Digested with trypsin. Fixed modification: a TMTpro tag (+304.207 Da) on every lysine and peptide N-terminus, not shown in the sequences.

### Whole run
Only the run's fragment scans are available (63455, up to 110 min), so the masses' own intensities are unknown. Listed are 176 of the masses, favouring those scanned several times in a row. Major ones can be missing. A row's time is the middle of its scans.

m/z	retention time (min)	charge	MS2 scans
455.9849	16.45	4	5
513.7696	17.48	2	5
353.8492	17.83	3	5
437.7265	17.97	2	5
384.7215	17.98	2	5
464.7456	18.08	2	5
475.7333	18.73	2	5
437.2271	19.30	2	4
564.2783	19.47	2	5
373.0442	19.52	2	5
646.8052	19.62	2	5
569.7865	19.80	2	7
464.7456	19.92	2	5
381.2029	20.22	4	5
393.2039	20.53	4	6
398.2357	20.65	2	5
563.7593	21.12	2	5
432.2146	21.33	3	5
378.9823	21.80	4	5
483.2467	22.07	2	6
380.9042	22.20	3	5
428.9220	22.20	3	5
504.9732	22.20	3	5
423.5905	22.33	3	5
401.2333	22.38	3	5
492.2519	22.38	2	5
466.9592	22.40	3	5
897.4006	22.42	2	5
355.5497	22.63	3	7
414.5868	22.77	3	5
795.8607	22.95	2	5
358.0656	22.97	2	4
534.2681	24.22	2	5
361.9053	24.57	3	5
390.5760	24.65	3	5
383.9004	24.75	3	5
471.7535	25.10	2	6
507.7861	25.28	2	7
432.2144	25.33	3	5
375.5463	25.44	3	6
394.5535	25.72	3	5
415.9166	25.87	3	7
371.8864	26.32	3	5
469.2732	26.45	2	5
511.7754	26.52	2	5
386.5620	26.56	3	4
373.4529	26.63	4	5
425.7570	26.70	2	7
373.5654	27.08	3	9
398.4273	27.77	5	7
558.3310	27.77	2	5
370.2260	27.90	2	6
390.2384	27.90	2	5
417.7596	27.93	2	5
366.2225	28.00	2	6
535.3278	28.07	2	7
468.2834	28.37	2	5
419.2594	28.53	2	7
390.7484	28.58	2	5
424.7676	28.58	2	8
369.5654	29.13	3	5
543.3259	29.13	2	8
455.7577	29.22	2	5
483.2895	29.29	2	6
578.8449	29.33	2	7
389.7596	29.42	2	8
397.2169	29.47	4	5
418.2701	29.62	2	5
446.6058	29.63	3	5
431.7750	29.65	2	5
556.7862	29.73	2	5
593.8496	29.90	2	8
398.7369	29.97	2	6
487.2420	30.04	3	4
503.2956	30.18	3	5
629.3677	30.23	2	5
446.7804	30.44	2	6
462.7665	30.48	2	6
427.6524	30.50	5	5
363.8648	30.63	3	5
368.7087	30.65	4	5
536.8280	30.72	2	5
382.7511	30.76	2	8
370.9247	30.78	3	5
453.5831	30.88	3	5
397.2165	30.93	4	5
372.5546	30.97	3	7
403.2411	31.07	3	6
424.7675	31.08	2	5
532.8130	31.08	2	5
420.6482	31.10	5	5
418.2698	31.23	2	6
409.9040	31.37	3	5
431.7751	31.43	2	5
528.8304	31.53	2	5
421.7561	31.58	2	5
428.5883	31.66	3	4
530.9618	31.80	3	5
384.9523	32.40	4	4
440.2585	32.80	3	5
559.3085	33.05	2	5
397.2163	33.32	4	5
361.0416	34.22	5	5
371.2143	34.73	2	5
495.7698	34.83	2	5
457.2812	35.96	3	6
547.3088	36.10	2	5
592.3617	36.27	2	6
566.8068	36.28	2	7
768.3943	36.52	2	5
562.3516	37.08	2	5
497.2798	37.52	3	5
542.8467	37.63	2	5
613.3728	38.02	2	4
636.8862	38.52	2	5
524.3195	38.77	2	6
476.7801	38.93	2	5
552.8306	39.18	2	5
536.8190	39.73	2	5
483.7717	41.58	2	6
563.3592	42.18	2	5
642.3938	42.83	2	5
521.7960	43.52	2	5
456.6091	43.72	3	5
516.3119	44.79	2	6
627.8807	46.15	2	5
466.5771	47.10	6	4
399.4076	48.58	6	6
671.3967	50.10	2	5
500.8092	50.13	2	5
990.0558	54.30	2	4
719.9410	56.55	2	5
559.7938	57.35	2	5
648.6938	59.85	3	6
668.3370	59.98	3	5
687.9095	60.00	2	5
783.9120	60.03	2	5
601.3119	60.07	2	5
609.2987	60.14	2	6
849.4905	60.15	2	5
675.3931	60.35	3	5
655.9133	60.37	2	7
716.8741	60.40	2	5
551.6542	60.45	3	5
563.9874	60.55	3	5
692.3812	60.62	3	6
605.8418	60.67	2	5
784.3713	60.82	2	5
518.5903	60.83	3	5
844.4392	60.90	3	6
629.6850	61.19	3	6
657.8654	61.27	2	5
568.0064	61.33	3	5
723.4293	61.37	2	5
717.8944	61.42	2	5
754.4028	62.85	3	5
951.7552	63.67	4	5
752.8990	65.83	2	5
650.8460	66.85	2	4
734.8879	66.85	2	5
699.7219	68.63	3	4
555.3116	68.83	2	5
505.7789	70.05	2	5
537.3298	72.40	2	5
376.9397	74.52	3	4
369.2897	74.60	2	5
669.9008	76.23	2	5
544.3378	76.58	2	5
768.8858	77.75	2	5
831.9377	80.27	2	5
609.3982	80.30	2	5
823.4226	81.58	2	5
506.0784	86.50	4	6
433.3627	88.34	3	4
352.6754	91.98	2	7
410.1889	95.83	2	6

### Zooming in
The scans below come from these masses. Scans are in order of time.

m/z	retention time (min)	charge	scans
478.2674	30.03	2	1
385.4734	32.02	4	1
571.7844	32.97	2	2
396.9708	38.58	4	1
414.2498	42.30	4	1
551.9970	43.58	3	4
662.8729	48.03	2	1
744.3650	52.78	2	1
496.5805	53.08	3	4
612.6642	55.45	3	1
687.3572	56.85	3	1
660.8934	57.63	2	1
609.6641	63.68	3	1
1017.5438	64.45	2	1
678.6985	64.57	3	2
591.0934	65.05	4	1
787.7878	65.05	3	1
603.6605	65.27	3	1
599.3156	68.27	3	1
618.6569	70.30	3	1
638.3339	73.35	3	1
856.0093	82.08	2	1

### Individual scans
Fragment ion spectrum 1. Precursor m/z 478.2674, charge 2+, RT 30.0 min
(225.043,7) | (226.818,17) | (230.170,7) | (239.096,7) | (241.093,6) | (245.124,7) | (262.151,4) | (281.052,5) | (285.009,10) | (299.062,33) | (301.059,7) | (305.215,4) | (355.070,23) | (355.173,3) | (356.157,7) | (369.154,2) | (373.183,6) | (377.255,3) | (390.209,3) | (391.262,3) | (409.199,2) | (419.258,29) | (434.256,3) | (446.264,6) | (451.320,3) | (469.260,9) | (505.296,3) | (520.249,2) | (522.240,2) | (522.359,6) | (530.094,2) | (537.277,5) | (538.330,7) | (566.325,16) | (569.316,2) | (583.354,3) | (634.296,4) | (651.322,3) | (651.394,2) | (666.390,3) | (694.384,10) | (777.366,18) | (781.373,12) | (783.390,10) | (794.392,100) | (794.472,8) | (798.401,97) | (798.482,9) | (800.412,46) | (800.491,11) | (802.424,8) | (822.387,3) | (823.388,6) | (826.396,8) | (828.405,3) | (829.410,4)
ID: no peptide assigned

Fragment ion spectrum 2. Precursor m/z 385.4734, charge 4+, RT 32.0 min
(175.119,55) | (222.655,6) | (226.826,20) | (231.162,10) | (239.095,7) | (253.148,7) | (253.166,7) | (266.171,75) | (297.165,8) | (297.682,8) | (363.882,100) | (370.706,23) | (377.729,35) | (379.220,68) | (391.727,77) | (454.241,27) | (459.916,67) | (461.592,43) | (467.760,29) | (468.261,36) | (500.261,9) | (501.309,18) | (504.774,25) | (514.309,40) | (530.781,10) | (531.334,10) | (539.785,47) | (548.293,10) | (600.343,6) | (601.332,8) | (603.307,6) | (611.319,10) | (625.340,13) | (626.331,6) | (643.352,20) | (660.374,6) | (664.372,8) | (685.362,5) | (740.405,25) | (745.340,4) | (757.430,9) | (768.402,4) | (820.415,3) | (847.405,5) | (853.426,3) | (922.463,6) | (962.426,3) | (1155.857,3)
ID: RGYTPESIRR
Chance of being right: 0.99
Ion assignments:
y1: 175.119
y3++: 222.655
b1++: 231.162
y6+++: 253.148
y4++: 266.171
y6-NH3++: 370.706
y6++: 379.220
b4++: 391.727
b2-NH3: 501.309
b6++: 504.774
y4-NH3: 514.309
y9-H2O++: 530.781
y4: 531.334
y9++: 539.785
b7++: 548.293
y5-NH3: 643.352
y5: 660.374
b3-NH3: 664.372
y6-NH3: 740.405
y6: 757.430

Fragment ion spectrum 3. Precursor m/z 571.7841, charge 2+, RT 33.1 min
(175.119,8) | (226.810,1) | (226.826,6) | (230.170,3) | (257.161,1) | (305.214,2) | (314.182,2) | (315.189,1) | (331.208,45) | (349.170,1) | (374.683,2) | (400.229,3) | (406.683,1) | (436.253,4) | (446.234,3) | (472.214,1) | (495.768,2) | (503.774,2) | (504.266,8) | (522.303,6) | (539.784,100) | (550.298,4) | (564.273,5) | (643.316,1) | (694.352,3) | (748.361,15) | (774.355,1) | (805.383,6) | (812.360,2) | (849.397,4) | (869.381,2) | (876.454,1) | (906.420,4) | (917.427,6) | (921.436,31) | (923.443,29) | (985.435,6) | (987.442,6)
ID: MNM(+15.99)DGVR
Chance of being right: 0.99
Ion assignments:
y1: 175.119
y2-NH3: 257.161
tag ion: 305.214
y3-NH3: 314.182
y3: 331.208
b1: 436.253
y4: 446.234
a2: 522.303
precursor-CH4SO++: 539.784
b2: 550.298
y6-CH4SO: 643.316
b4-CH4SO: 748.361
b5-CH4SO: 805.383
b4: 812.360
b5: 869.381

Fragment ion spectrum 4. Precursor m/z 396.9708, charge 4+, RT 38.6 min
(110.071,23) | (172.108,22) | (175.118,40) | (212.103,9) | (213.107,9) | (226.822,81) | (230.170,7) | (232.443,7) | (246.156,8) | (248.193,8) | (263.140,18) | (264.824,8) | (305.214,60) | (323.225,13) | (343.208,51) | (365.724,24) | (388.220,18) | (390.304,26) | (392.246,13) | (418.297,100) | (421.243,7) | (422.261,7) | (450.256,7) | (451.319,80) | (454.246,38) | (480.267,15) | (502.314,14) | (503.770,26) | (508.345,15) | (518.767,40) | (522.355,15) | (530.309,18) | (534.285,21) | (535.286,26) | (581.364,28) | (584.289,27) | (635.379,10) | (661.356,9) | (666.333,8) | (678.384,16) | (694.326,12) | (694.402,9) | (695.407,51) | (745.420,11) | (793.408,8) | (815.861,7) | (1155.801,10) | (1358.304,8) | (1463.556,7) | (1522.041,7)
ID: LMEDGRVHPAR
Chance of being right: 0.99
Ion assignments:
imm H: 110.071
y3++: 172.108
y1: 175.118
y2: 246.156
y7+++: 264.824
tag ion: 305.214
y3: 343.208
y7-NH3++: 388.220
a1: 390.304
b1: 418.297
int(GRVH): 450.256
y8++: 454.246
y4: 480.267
b6++: 503.770
y9++: 518.767
y10++: 584.289
b9-H2O++: 661.356
b3: 678.384
b4: 793.408

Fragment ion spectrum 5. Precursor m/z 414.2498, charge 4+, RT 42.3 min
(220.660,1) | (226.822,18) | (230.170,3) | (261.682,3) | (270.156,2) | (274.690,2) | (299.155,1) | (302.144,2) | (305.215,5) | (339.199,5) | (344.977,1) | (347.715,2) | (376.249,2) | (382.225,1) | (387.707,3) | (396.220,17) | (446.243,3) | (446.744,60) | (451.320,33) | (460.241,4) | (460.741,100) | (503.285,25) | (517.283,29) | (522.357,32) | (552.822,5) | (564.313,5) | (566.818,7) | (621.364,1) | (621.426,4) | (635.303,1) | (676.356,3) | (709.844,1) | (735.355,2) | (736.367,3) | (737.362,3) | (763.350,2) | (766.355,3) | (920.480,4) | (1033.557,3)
ID: TRDNEIVAK
Chance of being right: 0.99
Ion assignments:
y2++: 261.682
tag ion: 305.215
b3++: 339.199
b4-NH3++: 387.707
b4++: 396.220
y1: 451.320
b5++: 460.741
b6++: 517.283
y2: 522.357
b7++: 566.818
y3: 621.426
b5: 920.480
b6: 1033.557

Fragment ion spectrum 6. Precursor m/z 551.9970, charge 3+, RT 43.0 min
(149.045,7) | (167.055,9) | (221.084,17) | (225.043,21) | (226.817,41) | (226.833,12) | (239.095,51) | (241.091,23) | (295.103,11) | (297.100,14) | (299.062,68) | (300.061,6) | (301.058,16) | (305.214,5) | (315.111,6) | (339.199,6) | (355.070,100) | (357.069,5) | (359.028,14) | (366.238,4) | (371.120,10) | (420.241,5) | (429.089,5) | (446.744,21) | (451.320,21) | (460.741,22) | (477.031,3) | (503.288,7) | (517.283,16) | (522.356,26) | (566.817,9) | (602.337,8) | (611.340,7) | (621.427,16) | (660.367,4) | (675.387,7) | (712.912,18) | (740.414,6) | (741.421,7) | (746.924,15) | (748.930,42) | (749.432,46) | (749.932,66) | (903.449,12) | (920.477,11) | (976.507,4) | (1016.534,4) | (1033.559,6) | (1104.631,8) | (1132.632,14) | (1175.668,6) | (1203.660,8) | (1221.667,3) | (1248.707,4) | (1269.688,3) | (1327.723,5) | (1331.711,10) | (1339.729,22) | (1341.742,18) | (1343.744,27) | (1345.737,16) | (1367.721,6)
Same neutral mass as scan 5, in a different charge state. The peaks in common include that scan's b5, b5++, b6, b6++, b7++, y1, y2 and y3.
ID: TRDNEIVAK
Chance of being right: 0.99
Ion assignments:
tag ion: 305.214
b3++: 339.199
y1: 451.320
b5++: 460.741
b6++: 517.283
y2: 522.356
b7++: 566.817
b8++: 602.337
y3: 621.427
b3-NH3: 660.367
b5-NH3: 903.449
b5: 920.477
b6-NH3: 1016.534
b6: 1033.559
a7: 1104.631
b7: 1132.632
a8: 1175.668
b8: 1203.660

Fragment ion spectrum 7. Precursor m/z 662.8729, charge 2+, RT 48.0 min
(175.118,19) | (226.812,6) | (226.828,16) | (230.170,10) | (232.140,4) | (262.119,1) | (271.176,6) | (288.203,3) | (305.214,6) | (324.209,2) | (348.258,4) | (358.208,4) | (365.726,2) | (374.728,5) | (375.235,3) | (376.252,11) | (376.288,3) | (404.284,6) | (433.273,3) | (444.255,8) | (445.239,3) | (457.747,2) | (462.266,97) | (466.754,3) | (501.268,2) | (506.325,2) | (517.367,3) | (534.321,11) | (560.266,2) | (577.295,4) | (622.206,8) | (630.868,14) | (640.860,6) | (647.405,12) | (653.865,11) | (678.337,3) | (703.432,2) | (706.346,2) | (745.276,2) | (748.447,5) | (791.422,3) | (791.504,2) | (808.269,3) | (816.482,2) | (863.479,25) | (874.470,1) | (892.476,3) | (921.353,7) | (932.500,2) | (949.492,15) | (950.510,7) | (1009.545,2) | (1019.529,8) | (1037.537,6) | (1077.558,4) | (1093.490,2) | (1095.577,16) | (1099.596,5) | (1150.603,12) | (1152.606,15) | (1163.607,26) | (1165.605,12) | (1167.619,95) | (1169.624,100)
ID: AGTLTDSSLR
Chance of being right: 0.99
Ion assignments:
y1: 175.118
y2-NH3: 271.176
y2: 288.203
tag ion: 305.214
a1: 348.258
y3-NH3: 358.208
y3: 375.235
b1: 376.252
b2: 433.273
y4-H2O: 444.255
y4-NH3: 445.239
y4: 462.266
a3: 506.325
b3: 534.321
y5-NH3: 560.266
y5: 577.295
b4: 647.405
precursor-H2O++: 653.865
y6: 678.337
b5: 748.447
y7: 791.422
b6: 863.479
y8-H2O: 874.470
y8: 892.476
b7-H2O: 932.500
y9: 949.492
b7: 950.510
a8: 1009.545
b8-H2O: 1019.529
b8: 1037.537

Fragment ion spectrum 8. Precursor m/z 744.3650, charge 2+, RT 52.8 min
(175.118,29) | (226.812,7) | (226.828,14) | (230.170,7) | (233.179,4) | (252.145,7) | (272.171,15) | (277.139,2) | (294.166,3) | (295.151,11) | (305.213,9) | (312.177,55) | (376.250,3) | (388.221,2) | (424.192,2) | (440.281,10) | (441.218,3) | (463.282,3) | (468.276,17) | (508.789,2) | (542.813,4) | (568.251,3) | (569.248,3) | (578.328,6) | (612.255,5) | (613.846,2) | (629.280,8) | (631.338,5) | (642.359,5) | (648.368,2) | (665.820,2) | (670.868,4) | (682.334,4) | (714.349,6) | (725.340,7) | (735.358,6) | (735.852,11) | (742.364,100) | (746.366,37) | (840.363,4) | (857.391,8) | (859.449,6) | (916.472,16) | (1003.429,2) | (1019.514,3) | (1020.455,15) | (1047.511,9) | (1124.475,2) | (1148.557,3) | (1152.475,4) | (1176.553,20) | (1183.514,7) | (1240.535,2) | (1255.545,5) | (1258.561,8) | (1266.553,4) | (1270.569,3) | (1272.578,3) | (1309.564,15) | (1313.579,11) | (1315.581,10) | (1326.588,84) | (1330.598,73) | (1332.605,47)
ID: YYDLGMEHR
Chance of being right: 0.99
Ion assignments:
y1: 175.118
y2-H2O: 294.166
y2-NH3: 295.151
tag ion: 305.213
y2: 312.177
y3-NH3: 424.192
a1: 440.281
y3: 441.218
b1: 468.276
y5-NH3: 612.255
y5: 629.280
b2: 631.338
y6-NH3: 725.340
precursor-H2O++: 735.358
precursor-NH3++: 735.852
y6: 742.364
b3: 746.366
y7-NH3: 840.363
y7: 857.391
b4: 859.449
b5: 916.472
y8-NH3: 1003.429
a6: 1019.514
y8: 1020.455
b6: 1047.511
a7: 1148.557
b7: 1176.553

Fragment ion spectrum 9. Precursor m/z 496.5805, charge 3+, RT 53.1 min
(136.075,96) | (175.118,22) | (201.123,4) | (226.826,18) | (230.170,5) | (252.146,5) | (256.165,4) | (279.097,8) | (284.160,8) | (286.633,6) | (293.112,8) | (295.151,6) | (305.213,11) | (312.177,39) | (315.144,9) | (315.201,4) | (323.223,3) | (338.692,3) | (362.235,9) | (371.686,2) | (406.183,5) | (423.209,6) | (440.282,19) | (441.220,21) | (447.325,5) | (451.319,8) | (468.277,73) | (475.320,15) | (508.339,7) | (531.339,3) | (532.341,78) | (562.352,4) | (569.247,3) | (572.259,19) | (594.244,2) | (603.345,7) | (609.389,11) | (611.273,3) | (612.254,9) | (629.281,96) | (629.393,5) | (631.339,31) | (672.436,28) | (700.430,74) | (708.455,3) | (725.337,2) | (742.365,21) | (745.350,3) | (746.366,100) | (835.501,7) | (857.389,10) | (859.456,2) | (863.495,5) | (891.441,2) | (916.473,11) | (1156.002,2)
Same neutral mass as scan 8, in a different charge state and at about the same time. Shared peaks include that scan's b4, b5, y1, y2, y3, y5, y6 and y7.
ID: YYDLGMEHR
Chance of being right: 0.99
Ion assignments:
imm Y: 136.075
y1: 175.118
int(YD): 279.097
y4++: 286.633
y2-NH3: 295.151
tag ion: 305.213
y2: 312.177
y5++: 315.144
y6++: 371.686
y3-H2O: 423.209
a1: 440.282
y3: 441.220
b1: 468.277
y4: 572.259
a2: 603.345
y5-H2O: 611.273
y5-NH3: 612.254
y5: 629.281
b2: 631.339
y6-NH3: 725.337
y6: 742.365
b3: 746.366
y7: 857.389
b4: 859.456
b5: 916.473

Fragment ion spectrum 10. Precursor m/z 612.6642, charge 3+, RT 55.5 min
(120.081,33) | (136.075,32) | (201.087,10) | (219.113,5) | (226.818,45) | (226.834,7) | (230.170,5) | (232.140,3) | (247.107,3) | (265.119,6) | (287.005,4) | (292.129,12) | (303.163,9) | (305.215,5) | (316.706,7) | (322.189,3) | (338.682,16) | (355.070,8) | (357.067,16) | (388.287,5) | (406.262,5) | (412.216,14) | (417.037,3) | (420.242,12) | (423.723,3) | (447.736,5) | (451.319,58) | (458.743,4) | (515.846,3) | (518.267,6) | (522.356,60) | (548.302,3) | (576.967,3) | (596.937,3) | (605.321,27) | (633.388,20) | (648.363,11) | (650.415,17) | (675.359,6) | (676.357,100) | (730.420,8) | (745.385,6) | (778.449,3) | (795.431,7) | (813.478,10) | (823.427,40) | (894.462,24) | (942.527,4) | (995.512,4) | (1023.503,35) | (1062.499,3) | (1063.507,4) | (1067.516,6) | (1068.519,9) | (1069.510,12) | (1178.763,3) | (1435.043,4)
ID: DQGAFAEYQAK
Chance of being right: 0.99
Ion assignments:
imm F: 120.081
imm Y: 136.075
int(AE): 201.087
int(AF): 219.113
int(YQ): 292.129
tag ion: 305.215
b1: 420.242
y1: 451.319
y2: 522.356
b2: 548.302
b3: 605.321
y3-NH3: 633.388
a4: 648.363
y3: 650.415
b4: 676.357
a5: 795.431
y4: 813.478
b5: 823.427
b6: 894.462
y5: 942.527
a7: 995.512
b7: 1023.503

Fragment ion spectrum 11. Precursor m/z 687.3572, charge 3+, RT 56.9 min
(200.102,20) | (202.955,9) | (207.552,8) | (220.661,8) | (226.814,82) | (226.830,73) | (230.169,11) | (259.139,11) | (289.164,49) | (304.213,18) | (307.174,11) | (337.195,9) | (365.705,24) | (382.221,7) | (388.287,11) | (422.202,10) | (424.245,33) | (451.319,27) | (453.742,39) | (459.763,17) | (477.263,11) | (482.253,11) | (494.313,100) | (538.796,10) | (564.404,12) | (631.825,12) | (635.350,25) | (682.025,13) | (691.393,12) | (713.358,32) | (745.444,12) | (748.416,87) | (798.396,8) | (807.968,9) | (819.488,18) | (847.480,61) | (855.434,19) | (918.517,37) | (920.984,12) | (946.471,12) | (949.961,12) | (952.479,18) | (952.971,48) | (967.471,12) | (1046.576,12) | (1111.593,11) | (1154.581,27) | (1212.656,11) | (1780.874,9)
ID: RAQMDGLEGYPVYTR
Chance of being right: 0.90
Ion assignments:
y2-NH3: 259.139
y3-NH3: 422.202
b5++: 453.742
b6++: 482.253
b7++: 538.796
b9++: 631.825
y5: 635.350
b10++: 713.358
y7: 855.434
b6-NH3: 946.471
y10: 1154.581

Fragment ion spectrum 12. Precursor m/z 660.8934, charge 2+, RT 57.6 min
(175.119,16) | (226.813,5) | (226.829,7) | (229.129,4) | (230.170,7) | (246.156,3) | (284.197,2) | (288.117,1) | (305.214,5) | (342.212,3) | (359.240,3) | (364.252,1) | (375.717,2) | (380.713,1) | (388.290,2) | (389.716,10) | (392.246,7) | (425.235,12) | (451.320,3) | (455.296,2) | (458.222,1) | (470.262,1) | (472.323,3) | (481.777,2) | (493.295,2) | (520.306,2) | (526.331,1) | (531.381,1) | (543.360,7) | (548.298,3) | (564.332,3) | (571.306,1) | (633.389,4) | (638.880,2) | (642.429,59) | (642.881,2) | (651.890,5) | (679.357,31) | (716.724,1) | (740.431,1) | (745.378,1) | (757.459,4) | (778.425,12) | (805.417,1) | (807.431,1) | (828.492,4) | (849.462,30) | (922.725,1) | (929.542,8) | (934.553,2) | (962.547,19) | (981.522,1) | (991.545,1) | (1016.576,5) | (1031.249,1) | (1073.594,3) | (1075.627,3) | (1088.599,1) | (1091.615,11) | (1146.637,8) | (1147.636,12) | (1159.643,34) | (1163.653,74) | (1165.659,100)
ID: STADVALIAR
Chance of being right: 0.99
Ion assignments:
y1: 175.119
y2-NH3: 229.129
y2: 246.156
int(VAL): 284.197
int(TAD): 288.117
tag ion: 305.214
y3-NH3: 342.212
y3: 359.240
a1: 364.252
b1: 392.246
y4-NH3: 455.296
y4: 472.323
b2: 493.295
y5-NH3: 526.331
y5: 543.360
b3: 564.332
y6: 642.429
precursor-H2O++: 651.890
b4: 679.357
y7-NH3: 740.431
y7: 757.459
b5: 778.425
y8: 828.492
b6: 849.462
y9: 929.542
a7: 934.553
b7: 962.547
b8: 1075.627

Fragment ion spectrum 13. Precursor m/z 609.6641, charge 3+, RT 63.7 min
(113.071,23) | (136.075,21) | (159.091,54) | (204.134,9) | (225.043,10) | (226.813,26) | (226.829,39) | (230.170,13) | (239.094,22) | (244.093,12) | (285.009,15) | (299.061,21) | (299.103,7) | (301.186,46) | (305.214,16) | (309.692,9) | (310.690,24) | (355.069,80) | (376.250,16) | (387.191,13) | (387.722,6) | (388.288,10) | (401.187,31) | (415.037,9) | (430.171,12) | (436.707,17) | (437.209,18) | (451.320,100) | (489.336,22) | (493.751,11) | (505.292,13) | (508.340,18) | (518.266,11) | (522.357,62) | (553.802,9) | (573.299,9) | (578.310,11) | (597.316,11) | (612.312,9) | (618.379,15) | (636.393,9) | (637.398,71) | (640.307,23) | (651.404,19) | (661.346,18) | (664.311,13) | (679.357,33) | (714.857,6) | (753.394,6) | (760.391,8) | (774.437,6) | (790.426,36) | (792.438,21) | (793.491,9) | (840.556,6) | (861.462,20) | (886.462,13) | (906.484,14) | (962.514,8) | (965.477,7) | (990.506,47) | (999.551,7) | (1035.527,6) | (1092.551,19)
ID: ALEGDAEWEAK
Chance of being right: 0.99
Ion assignments:
imm W: 159.091
int(GDA): 244.093
tag ion: 305.214
b1: 376.250
y1: 451.320
b2: 489.336
y2: 522.357
b3: 618.379
y3: 651.404
b5: 790.426
b6: 861.462
a7: 962.514
b7: 990.506
Probably co-isolated: EGSTLNEGVWK, 3+, precursor 610.01. Ions: b3 578.310, y2 637.398, b4 679.357, b5 792.438, y4 793.491, b6 906.484, b7 1035.527, b8 1092.551

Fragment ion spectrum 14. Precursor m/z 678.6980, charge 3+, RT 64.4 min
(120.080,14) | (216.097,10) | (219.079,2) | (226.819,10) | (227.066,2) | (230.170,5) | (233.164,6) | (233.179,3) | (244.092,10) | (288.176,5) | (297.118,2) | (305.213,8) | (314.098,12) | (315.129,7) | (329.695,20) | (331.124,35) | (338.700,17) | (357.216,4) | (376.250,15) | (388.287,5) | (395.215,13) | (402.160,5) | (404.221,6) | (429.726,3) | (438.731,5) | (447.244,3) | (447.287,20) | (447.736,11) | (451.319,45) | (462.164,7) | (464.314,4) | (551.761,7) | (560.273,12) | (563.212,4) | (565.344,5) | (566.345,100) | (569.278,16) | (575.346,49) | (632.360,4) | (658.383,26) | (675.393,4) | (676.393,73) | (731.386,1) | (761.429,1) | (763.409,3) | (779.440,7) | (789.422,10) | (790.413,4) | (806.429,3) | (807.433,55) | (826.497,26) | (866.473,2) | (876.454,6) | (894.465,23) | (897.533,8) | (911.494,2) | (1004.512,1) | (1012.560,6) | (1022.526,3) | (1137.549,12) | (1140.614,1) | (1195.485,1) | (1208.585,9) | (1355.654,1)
ID: AAQTMSQDAFIDK
Chance of being right: 0.99
Ion assignments:
imm F: 120.080
int(SQ): 216.097
int(MS): 219.079
int(QD): 244.092
tag ion: 305.213
int(QDA): 315.129
int(SQD): 331.124
b1: 376.250
int(SQDA): 402.160
b2: 447.287
y1: 451.319
int(MSQD): 462.164
y2: 566.345
b3: 575.346
b4-H2O: 658.383
b4: 676.393
a5: 779.440
b5-H2O: 789.422
b5-NH3: 790.413
b5: 807.433
y4: 826.497
a6: 866.473
b6-H2O: 876.454
b6: 894.465
y5: 897.533
b7-H2O: 1004.512
y6: 1012.560
b7: 1022.526
b8: 1137.549
y7: 1140.614
b9: 1208.585
b10: 1355.654

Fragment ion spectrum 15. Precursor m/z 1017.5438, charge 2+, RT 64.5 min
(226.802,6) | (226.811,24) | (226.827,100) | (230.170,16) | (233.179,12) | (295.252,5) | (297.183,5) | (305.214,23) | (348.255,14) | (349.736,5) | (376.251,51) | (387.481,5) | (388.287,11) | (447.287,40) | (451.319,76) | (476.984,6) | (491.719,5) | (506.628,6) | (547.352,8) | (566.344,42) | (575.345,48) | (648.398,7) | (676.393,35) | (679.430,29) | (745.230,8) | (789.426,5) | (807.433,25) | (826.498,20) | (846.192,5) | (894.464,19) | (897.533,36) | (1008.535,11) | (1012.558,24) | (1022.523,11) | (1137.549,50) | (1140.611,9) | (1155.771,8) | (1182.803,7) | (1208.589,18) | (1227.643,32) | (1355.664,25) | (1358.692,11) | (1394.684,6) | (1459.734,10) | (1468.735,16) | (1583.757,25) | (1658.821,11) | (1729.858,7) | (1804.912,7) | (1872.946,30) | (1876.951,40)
The same neutral mass as scan 14, in a different charge state and at about the same time. Recurring here: scan 14's b9, b10, y1, y2, y4, y5, y6 and y7.
ID: AAQTMSQDAFIDK
Chance of being right: 0.99
Ion assignments:
tag ion: 305.214
a1: 348.255
b1: 376.251
b2: 447.287
y1: 451.319
a3: 547.352
y2: 566.344
b3: 575.345
a4: 648.398
b4: 676.393
y3: 679.430
b5-H2O: 789.426
b5: 807.433
y4: 826.498
b6: 894.464
y5: 897.533
precursor-H2O++: 1008.535
y6: 1012.558
b7: 1022.523
b8: 1137.549
y7: 1140.611
b9: 1208.589
y8: 1227.643
b10: 1355.664
y9: 1358.692
y10: 1459.734
b11: 1468.735
b12: 1583.757
y12: 1658.821

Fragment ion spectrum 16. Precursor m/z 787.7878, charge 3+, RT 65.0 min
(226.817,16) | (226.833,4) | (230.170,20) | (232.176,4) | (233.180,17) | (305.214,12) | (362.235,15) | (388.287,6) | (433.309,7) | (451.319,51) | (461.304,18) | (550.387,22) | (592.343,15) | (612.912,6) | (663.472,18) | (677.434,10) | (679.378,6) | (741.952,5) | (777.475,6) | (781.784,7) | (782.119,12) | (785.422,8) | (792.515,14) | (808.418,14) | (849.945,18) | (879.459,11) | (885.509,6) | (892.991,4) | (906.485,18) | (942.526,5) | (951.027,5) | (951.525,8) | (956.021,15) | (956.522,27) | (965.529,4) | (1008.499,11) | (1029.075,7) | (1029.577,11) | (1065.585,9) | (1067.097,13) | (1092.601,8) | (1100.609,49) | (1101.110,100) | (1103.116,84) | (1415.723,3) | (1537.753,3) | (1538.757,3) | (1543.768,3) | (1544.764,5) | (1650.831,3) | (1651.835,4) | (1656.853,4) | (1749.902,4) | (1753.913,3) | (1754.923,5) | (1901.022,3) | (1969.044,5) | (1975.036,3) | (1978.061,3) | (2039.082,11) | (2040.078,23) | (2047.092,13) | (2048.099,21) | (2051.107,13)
ID: GVMSEAEEKELVK
Chance of being right: 0.99
Ion assignments:
tag ion: 305.214
b1: 362.235
a2: 433.309
y1: 451.319
b2: 461.304
y2: 550.387
b3: 592.343
y5++: 612.912
y3: 663.472
y6++: 677.434
b4: 679.378
y7++: 741.952
y8++: 777.475
precursor-H2O+++: 781.784
precursor-NH3+++: 782.119
b9++: 785.422
y4: 792.515
b5: 808.418
b10++: 849.945
b6: 879.459
y10++: 885.509
b11++: 906.485
y11++: 951.027
y11++ isotope: 951.525
b12++: 956.021
b12++ isotope: 956.522
b7: 1008.499

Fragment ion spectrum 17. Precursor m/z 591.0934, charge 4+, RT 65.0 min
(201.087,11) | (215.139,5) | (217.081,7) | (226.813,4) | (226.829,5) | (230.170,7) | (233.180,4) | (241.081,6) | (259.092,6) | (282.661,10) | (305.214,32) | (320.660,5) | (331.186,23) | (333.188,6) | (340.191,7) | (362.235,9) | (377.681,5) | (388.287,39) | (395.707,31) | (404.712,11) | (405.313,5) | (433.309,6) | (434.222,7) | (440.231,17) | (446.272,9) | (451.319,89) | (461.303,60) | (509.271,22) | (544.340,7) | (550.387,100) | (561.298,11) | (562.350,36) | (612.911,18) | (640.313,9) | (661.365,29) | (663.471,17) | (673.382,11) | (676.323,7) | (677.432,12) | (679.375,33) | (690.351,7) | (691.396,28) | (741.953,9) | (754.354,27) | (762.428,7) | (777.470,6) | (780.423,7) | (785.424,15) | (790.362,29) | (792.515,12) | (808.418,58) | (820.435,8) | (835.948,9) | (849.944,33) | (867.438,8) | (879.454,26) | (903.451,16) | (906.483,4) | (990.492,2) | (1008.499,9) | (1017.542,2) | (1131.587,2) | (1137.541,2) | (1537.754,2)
Same neutral mass as scan 16, at another charge and at about the same time. Recurring here: scan 16's y1, y2, y3, y4, y5++, y6++, y7++ and y8++.
ID: GVMSEAEEKELVK
Chance of being right: 0.99
Ion assignments:
int(EA): 201.087
int(SE): 217.081
int(EE-H2O): 241.081
int(EE): 259.092
tag ion: 305.214
b1: 362.235
a2: 433.309
y1: 451.319
b2: 461.303
int(EK-H2O): 544.340
y2: 550.387
int(EK): 562.350
y5++: 612.911
b4-H2O: 661.365
y3: 663.471
int(EEK-H2O): 673.382
y6++: 677.432
b4: 679.375
int(EEK): 691.396
y7++: 741.953
int(AEEK): 762.428
y8++: 777.470
a5: 780.423
b9++: 785.424
y4: 792.515
b5: 808.418
int(EEKE): 820.435
b10++: 849.944
b6: 879.454
b11++: 906.483
b7-H2O: 990.492
b7: 1008.499
b8: 1137.541
Probably co-isolated: M(+15.99)GMNIINDDITGR, 3+, precursor 590.63. Ions: y3 333.188, y4 446.272, b2 509.271, y5 561.298, b3 640.313, y6 676.323, b4 754.354, y7 790.362, b5 867.438, y8 903.451

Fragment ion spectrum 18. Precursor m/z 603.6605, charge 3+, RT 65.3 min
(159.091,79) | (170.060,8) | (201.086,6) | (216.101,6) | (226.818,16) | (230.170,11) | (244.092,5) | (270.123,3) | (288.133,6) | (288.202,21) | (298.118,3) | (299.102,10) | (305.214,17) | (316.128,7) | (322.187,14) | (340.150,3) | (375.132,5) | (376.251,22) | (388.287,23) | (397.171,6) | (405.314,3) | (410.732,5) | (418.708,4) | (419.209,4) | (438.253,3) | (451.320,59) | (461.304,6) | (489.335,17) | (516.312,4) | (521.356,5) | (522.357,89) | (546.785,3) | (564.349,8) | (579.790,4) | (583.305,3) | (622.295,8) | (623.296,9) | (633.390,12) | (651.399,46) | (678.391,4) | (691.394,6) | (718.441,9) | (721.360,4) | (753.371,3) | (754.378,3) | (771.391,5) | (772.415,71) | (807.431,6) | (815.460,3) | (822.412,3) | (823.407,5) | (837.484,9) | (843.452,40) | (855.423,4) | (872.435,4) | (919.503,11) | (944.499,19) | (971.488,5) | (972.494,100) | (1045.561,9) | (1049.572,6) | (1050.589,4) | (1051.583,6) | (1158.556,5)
Compared with scan 13, the neutral mass is about 18.01 Da lighter. Shared peaks include that scan's b1, b2, y1, y2 and y3. Shifted by that mass: that scan's b5 to 772.415, b6 to 843.452, b7 to 972.494.
ID: ALEGD(-18.01)AEWEAK
Chance of being right: 0.60
Close rivals: ALE(-18.01)GDAEWEAK 0.30
Ion assignments (top candidate):
imm W: 159.091
int(AE): 201.086
int(EW-CO): 288.133
int(EW-H2O): 298.118
tag ion: 305.214
int(EW): 316.128
b1: 376.251
int(LEGD(-18.01)): 397.171
y4-NH3++: 410.732
y1: 451.320
b2: 489.335
y2: 522.357
y3-H2O: 633.390
y3: 651.399
b5: 772.415
a6: 815.460
y4: 837.484
b6: 843.452
a7: 944.499
b7: 972.494

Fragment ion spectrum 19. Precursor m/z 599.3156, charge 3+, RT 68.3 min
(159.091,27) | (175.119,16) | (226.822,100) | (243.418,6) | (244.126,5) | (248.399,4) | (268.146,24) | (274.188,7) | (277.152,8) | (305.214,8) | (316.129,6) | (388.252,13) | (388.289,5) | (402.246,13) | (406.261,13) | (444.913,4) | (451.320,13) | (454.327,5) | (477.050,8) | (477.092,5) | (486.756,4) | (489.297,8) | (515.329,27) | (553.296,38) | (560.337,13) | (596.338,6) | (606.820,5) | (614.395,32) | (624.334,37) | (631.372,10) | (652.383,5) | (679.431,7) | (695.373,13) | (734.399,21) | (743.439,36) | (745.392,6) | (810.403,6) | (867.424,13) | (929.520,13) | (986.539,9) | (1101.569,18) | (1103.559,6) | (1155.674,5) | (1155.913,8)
ID: TM(+15.99)AAN(+0.98)GWEVIQVR
Chance of being right: 0.99
Ion assignments:
imm W: 159.091
y1: 175.119
y2: 274.188
tag ion: 305.214
int(WE): 316.129
y3: 402.246
b1: 406.261
b2-CH4SO: 489.297
y4: 515.329
b2: 553.296
b3-CH4SO: 560.337
a3: 596.338
y5: 614.395
b3: 624.334
b4-CH4SO: 631.372
b4: 695.373
y6: 743.439
b5: 810.403
b6: 867.424
y7: 929.520
y8: 986.539
y9: 1101.569

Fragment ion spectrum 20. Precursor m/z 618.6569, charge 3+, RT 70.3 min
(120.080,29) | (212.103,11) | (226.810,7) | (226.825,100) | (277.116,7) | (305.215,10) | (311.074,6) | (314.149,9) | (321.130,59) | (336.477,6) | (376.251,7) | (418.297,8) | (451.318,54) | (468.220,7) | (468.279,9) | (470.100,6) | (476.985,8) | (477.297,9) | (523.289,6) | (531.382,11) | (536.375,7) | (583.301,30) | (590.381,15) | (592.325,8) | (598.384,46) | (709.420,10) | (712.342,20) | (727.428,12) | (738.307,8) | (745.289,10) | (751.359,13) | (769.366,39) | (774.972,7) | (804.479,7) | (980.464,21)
ID: YDEGPNFEFK
Chance of being right: 0.99
Ion assignments:
imm F: 120.080
int(PN): 212.103
int(FE): 277.116
tag ion: 305.215
y1: 451.318
b1: 468.279
b2: 583.301
y2: 598.384
y3-H2O: 709.420
b3: 712.342
y3: 727.428
b4-H2O: 751.359
b4: 769.366
b6: 980.464

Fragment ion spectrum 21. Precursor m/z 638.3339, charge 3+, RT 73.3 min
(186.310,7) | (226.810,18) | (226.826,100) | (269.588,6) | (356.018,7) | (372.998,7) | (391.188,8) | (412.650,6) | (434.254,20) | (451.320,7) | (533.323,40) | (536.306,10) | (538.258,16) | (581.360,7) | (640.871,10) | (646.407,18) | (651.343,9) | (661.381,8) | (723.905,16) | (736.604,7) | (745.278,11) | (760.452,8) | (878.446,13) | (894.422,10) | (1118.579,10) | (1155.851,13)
ID: EVINSTANELFSER
Chance of being right: 0.95
Ion assignments:
y3: 391.188
b1: 434.254
b2: 533.323
y4: 538.258
b3: 646.407
y5: 651.343
b4: 760.452
y7: 894.422

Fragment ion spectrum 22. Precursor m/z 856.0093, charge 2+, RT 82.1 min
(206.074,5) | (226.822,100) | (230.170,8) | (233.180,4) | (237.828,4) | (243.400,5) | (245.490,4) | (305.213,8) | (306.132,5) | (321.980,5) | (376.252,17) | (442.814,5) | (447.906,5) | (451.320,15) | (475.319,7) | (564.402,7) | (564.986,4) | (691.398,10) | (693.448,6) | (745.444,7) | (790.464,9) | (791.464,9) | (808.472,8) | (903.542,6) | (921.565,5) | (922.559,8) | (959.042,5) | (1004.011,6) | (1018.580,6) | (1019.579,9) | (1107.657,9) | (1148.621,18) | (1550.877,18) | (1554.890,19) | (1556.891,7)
ID: AVESVIDEIK
Chance of being right: 0.99
Ion assignments:
tag ion: 305.213
b1: 376.252
y1: 451.320
b2: 475.319
y2: 564.402
b4: 691.398
y3: 693.448
b5: 790.464
y4: 808.472
b6: 903.542
y5: 921.565
b7: 1018.580
y7: 1107.657

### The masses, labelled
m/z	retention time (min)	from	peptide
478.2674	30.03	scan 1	unknown
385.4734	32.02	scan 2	RGYTPESIRR
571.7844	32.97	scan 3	MNM(+15.99)DGVR
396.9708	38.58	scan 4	LMEDGRVHPAR
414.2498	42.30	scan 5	TRDNEIVAK
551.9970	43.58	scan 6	TRDNEIVAK
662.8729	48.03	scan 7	AGTLTDSSLR
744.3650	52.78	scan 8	YYDLGMEHR
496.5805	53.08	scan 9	YYDLGMEHR
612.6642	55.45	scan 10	DQGAFAEYQAK
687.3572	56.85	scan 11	RAQMDGLEGYPVYTR
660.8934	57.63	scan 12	STADVALIAR
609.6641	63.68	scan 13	ALEGDAEWEAK
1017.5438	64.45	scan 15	AAQTMSQDAFIDK
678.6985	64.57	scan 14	AAQTMSQDAFIDK
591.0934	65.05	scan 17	GVMSEAEEKELVK
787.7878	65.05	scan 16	GVMSEAEEKELVK
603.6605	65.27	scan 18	ALEGD(-18.01)AEWEAK (site uncertain)
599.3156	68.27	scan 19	TM(+15.99)AAN(+0.98)GWEVIQVR
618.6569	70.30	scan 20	YDEGPNFEFK
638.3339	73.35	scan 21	EVINSTANELFSER
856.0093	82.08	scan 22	AVESVIDEIK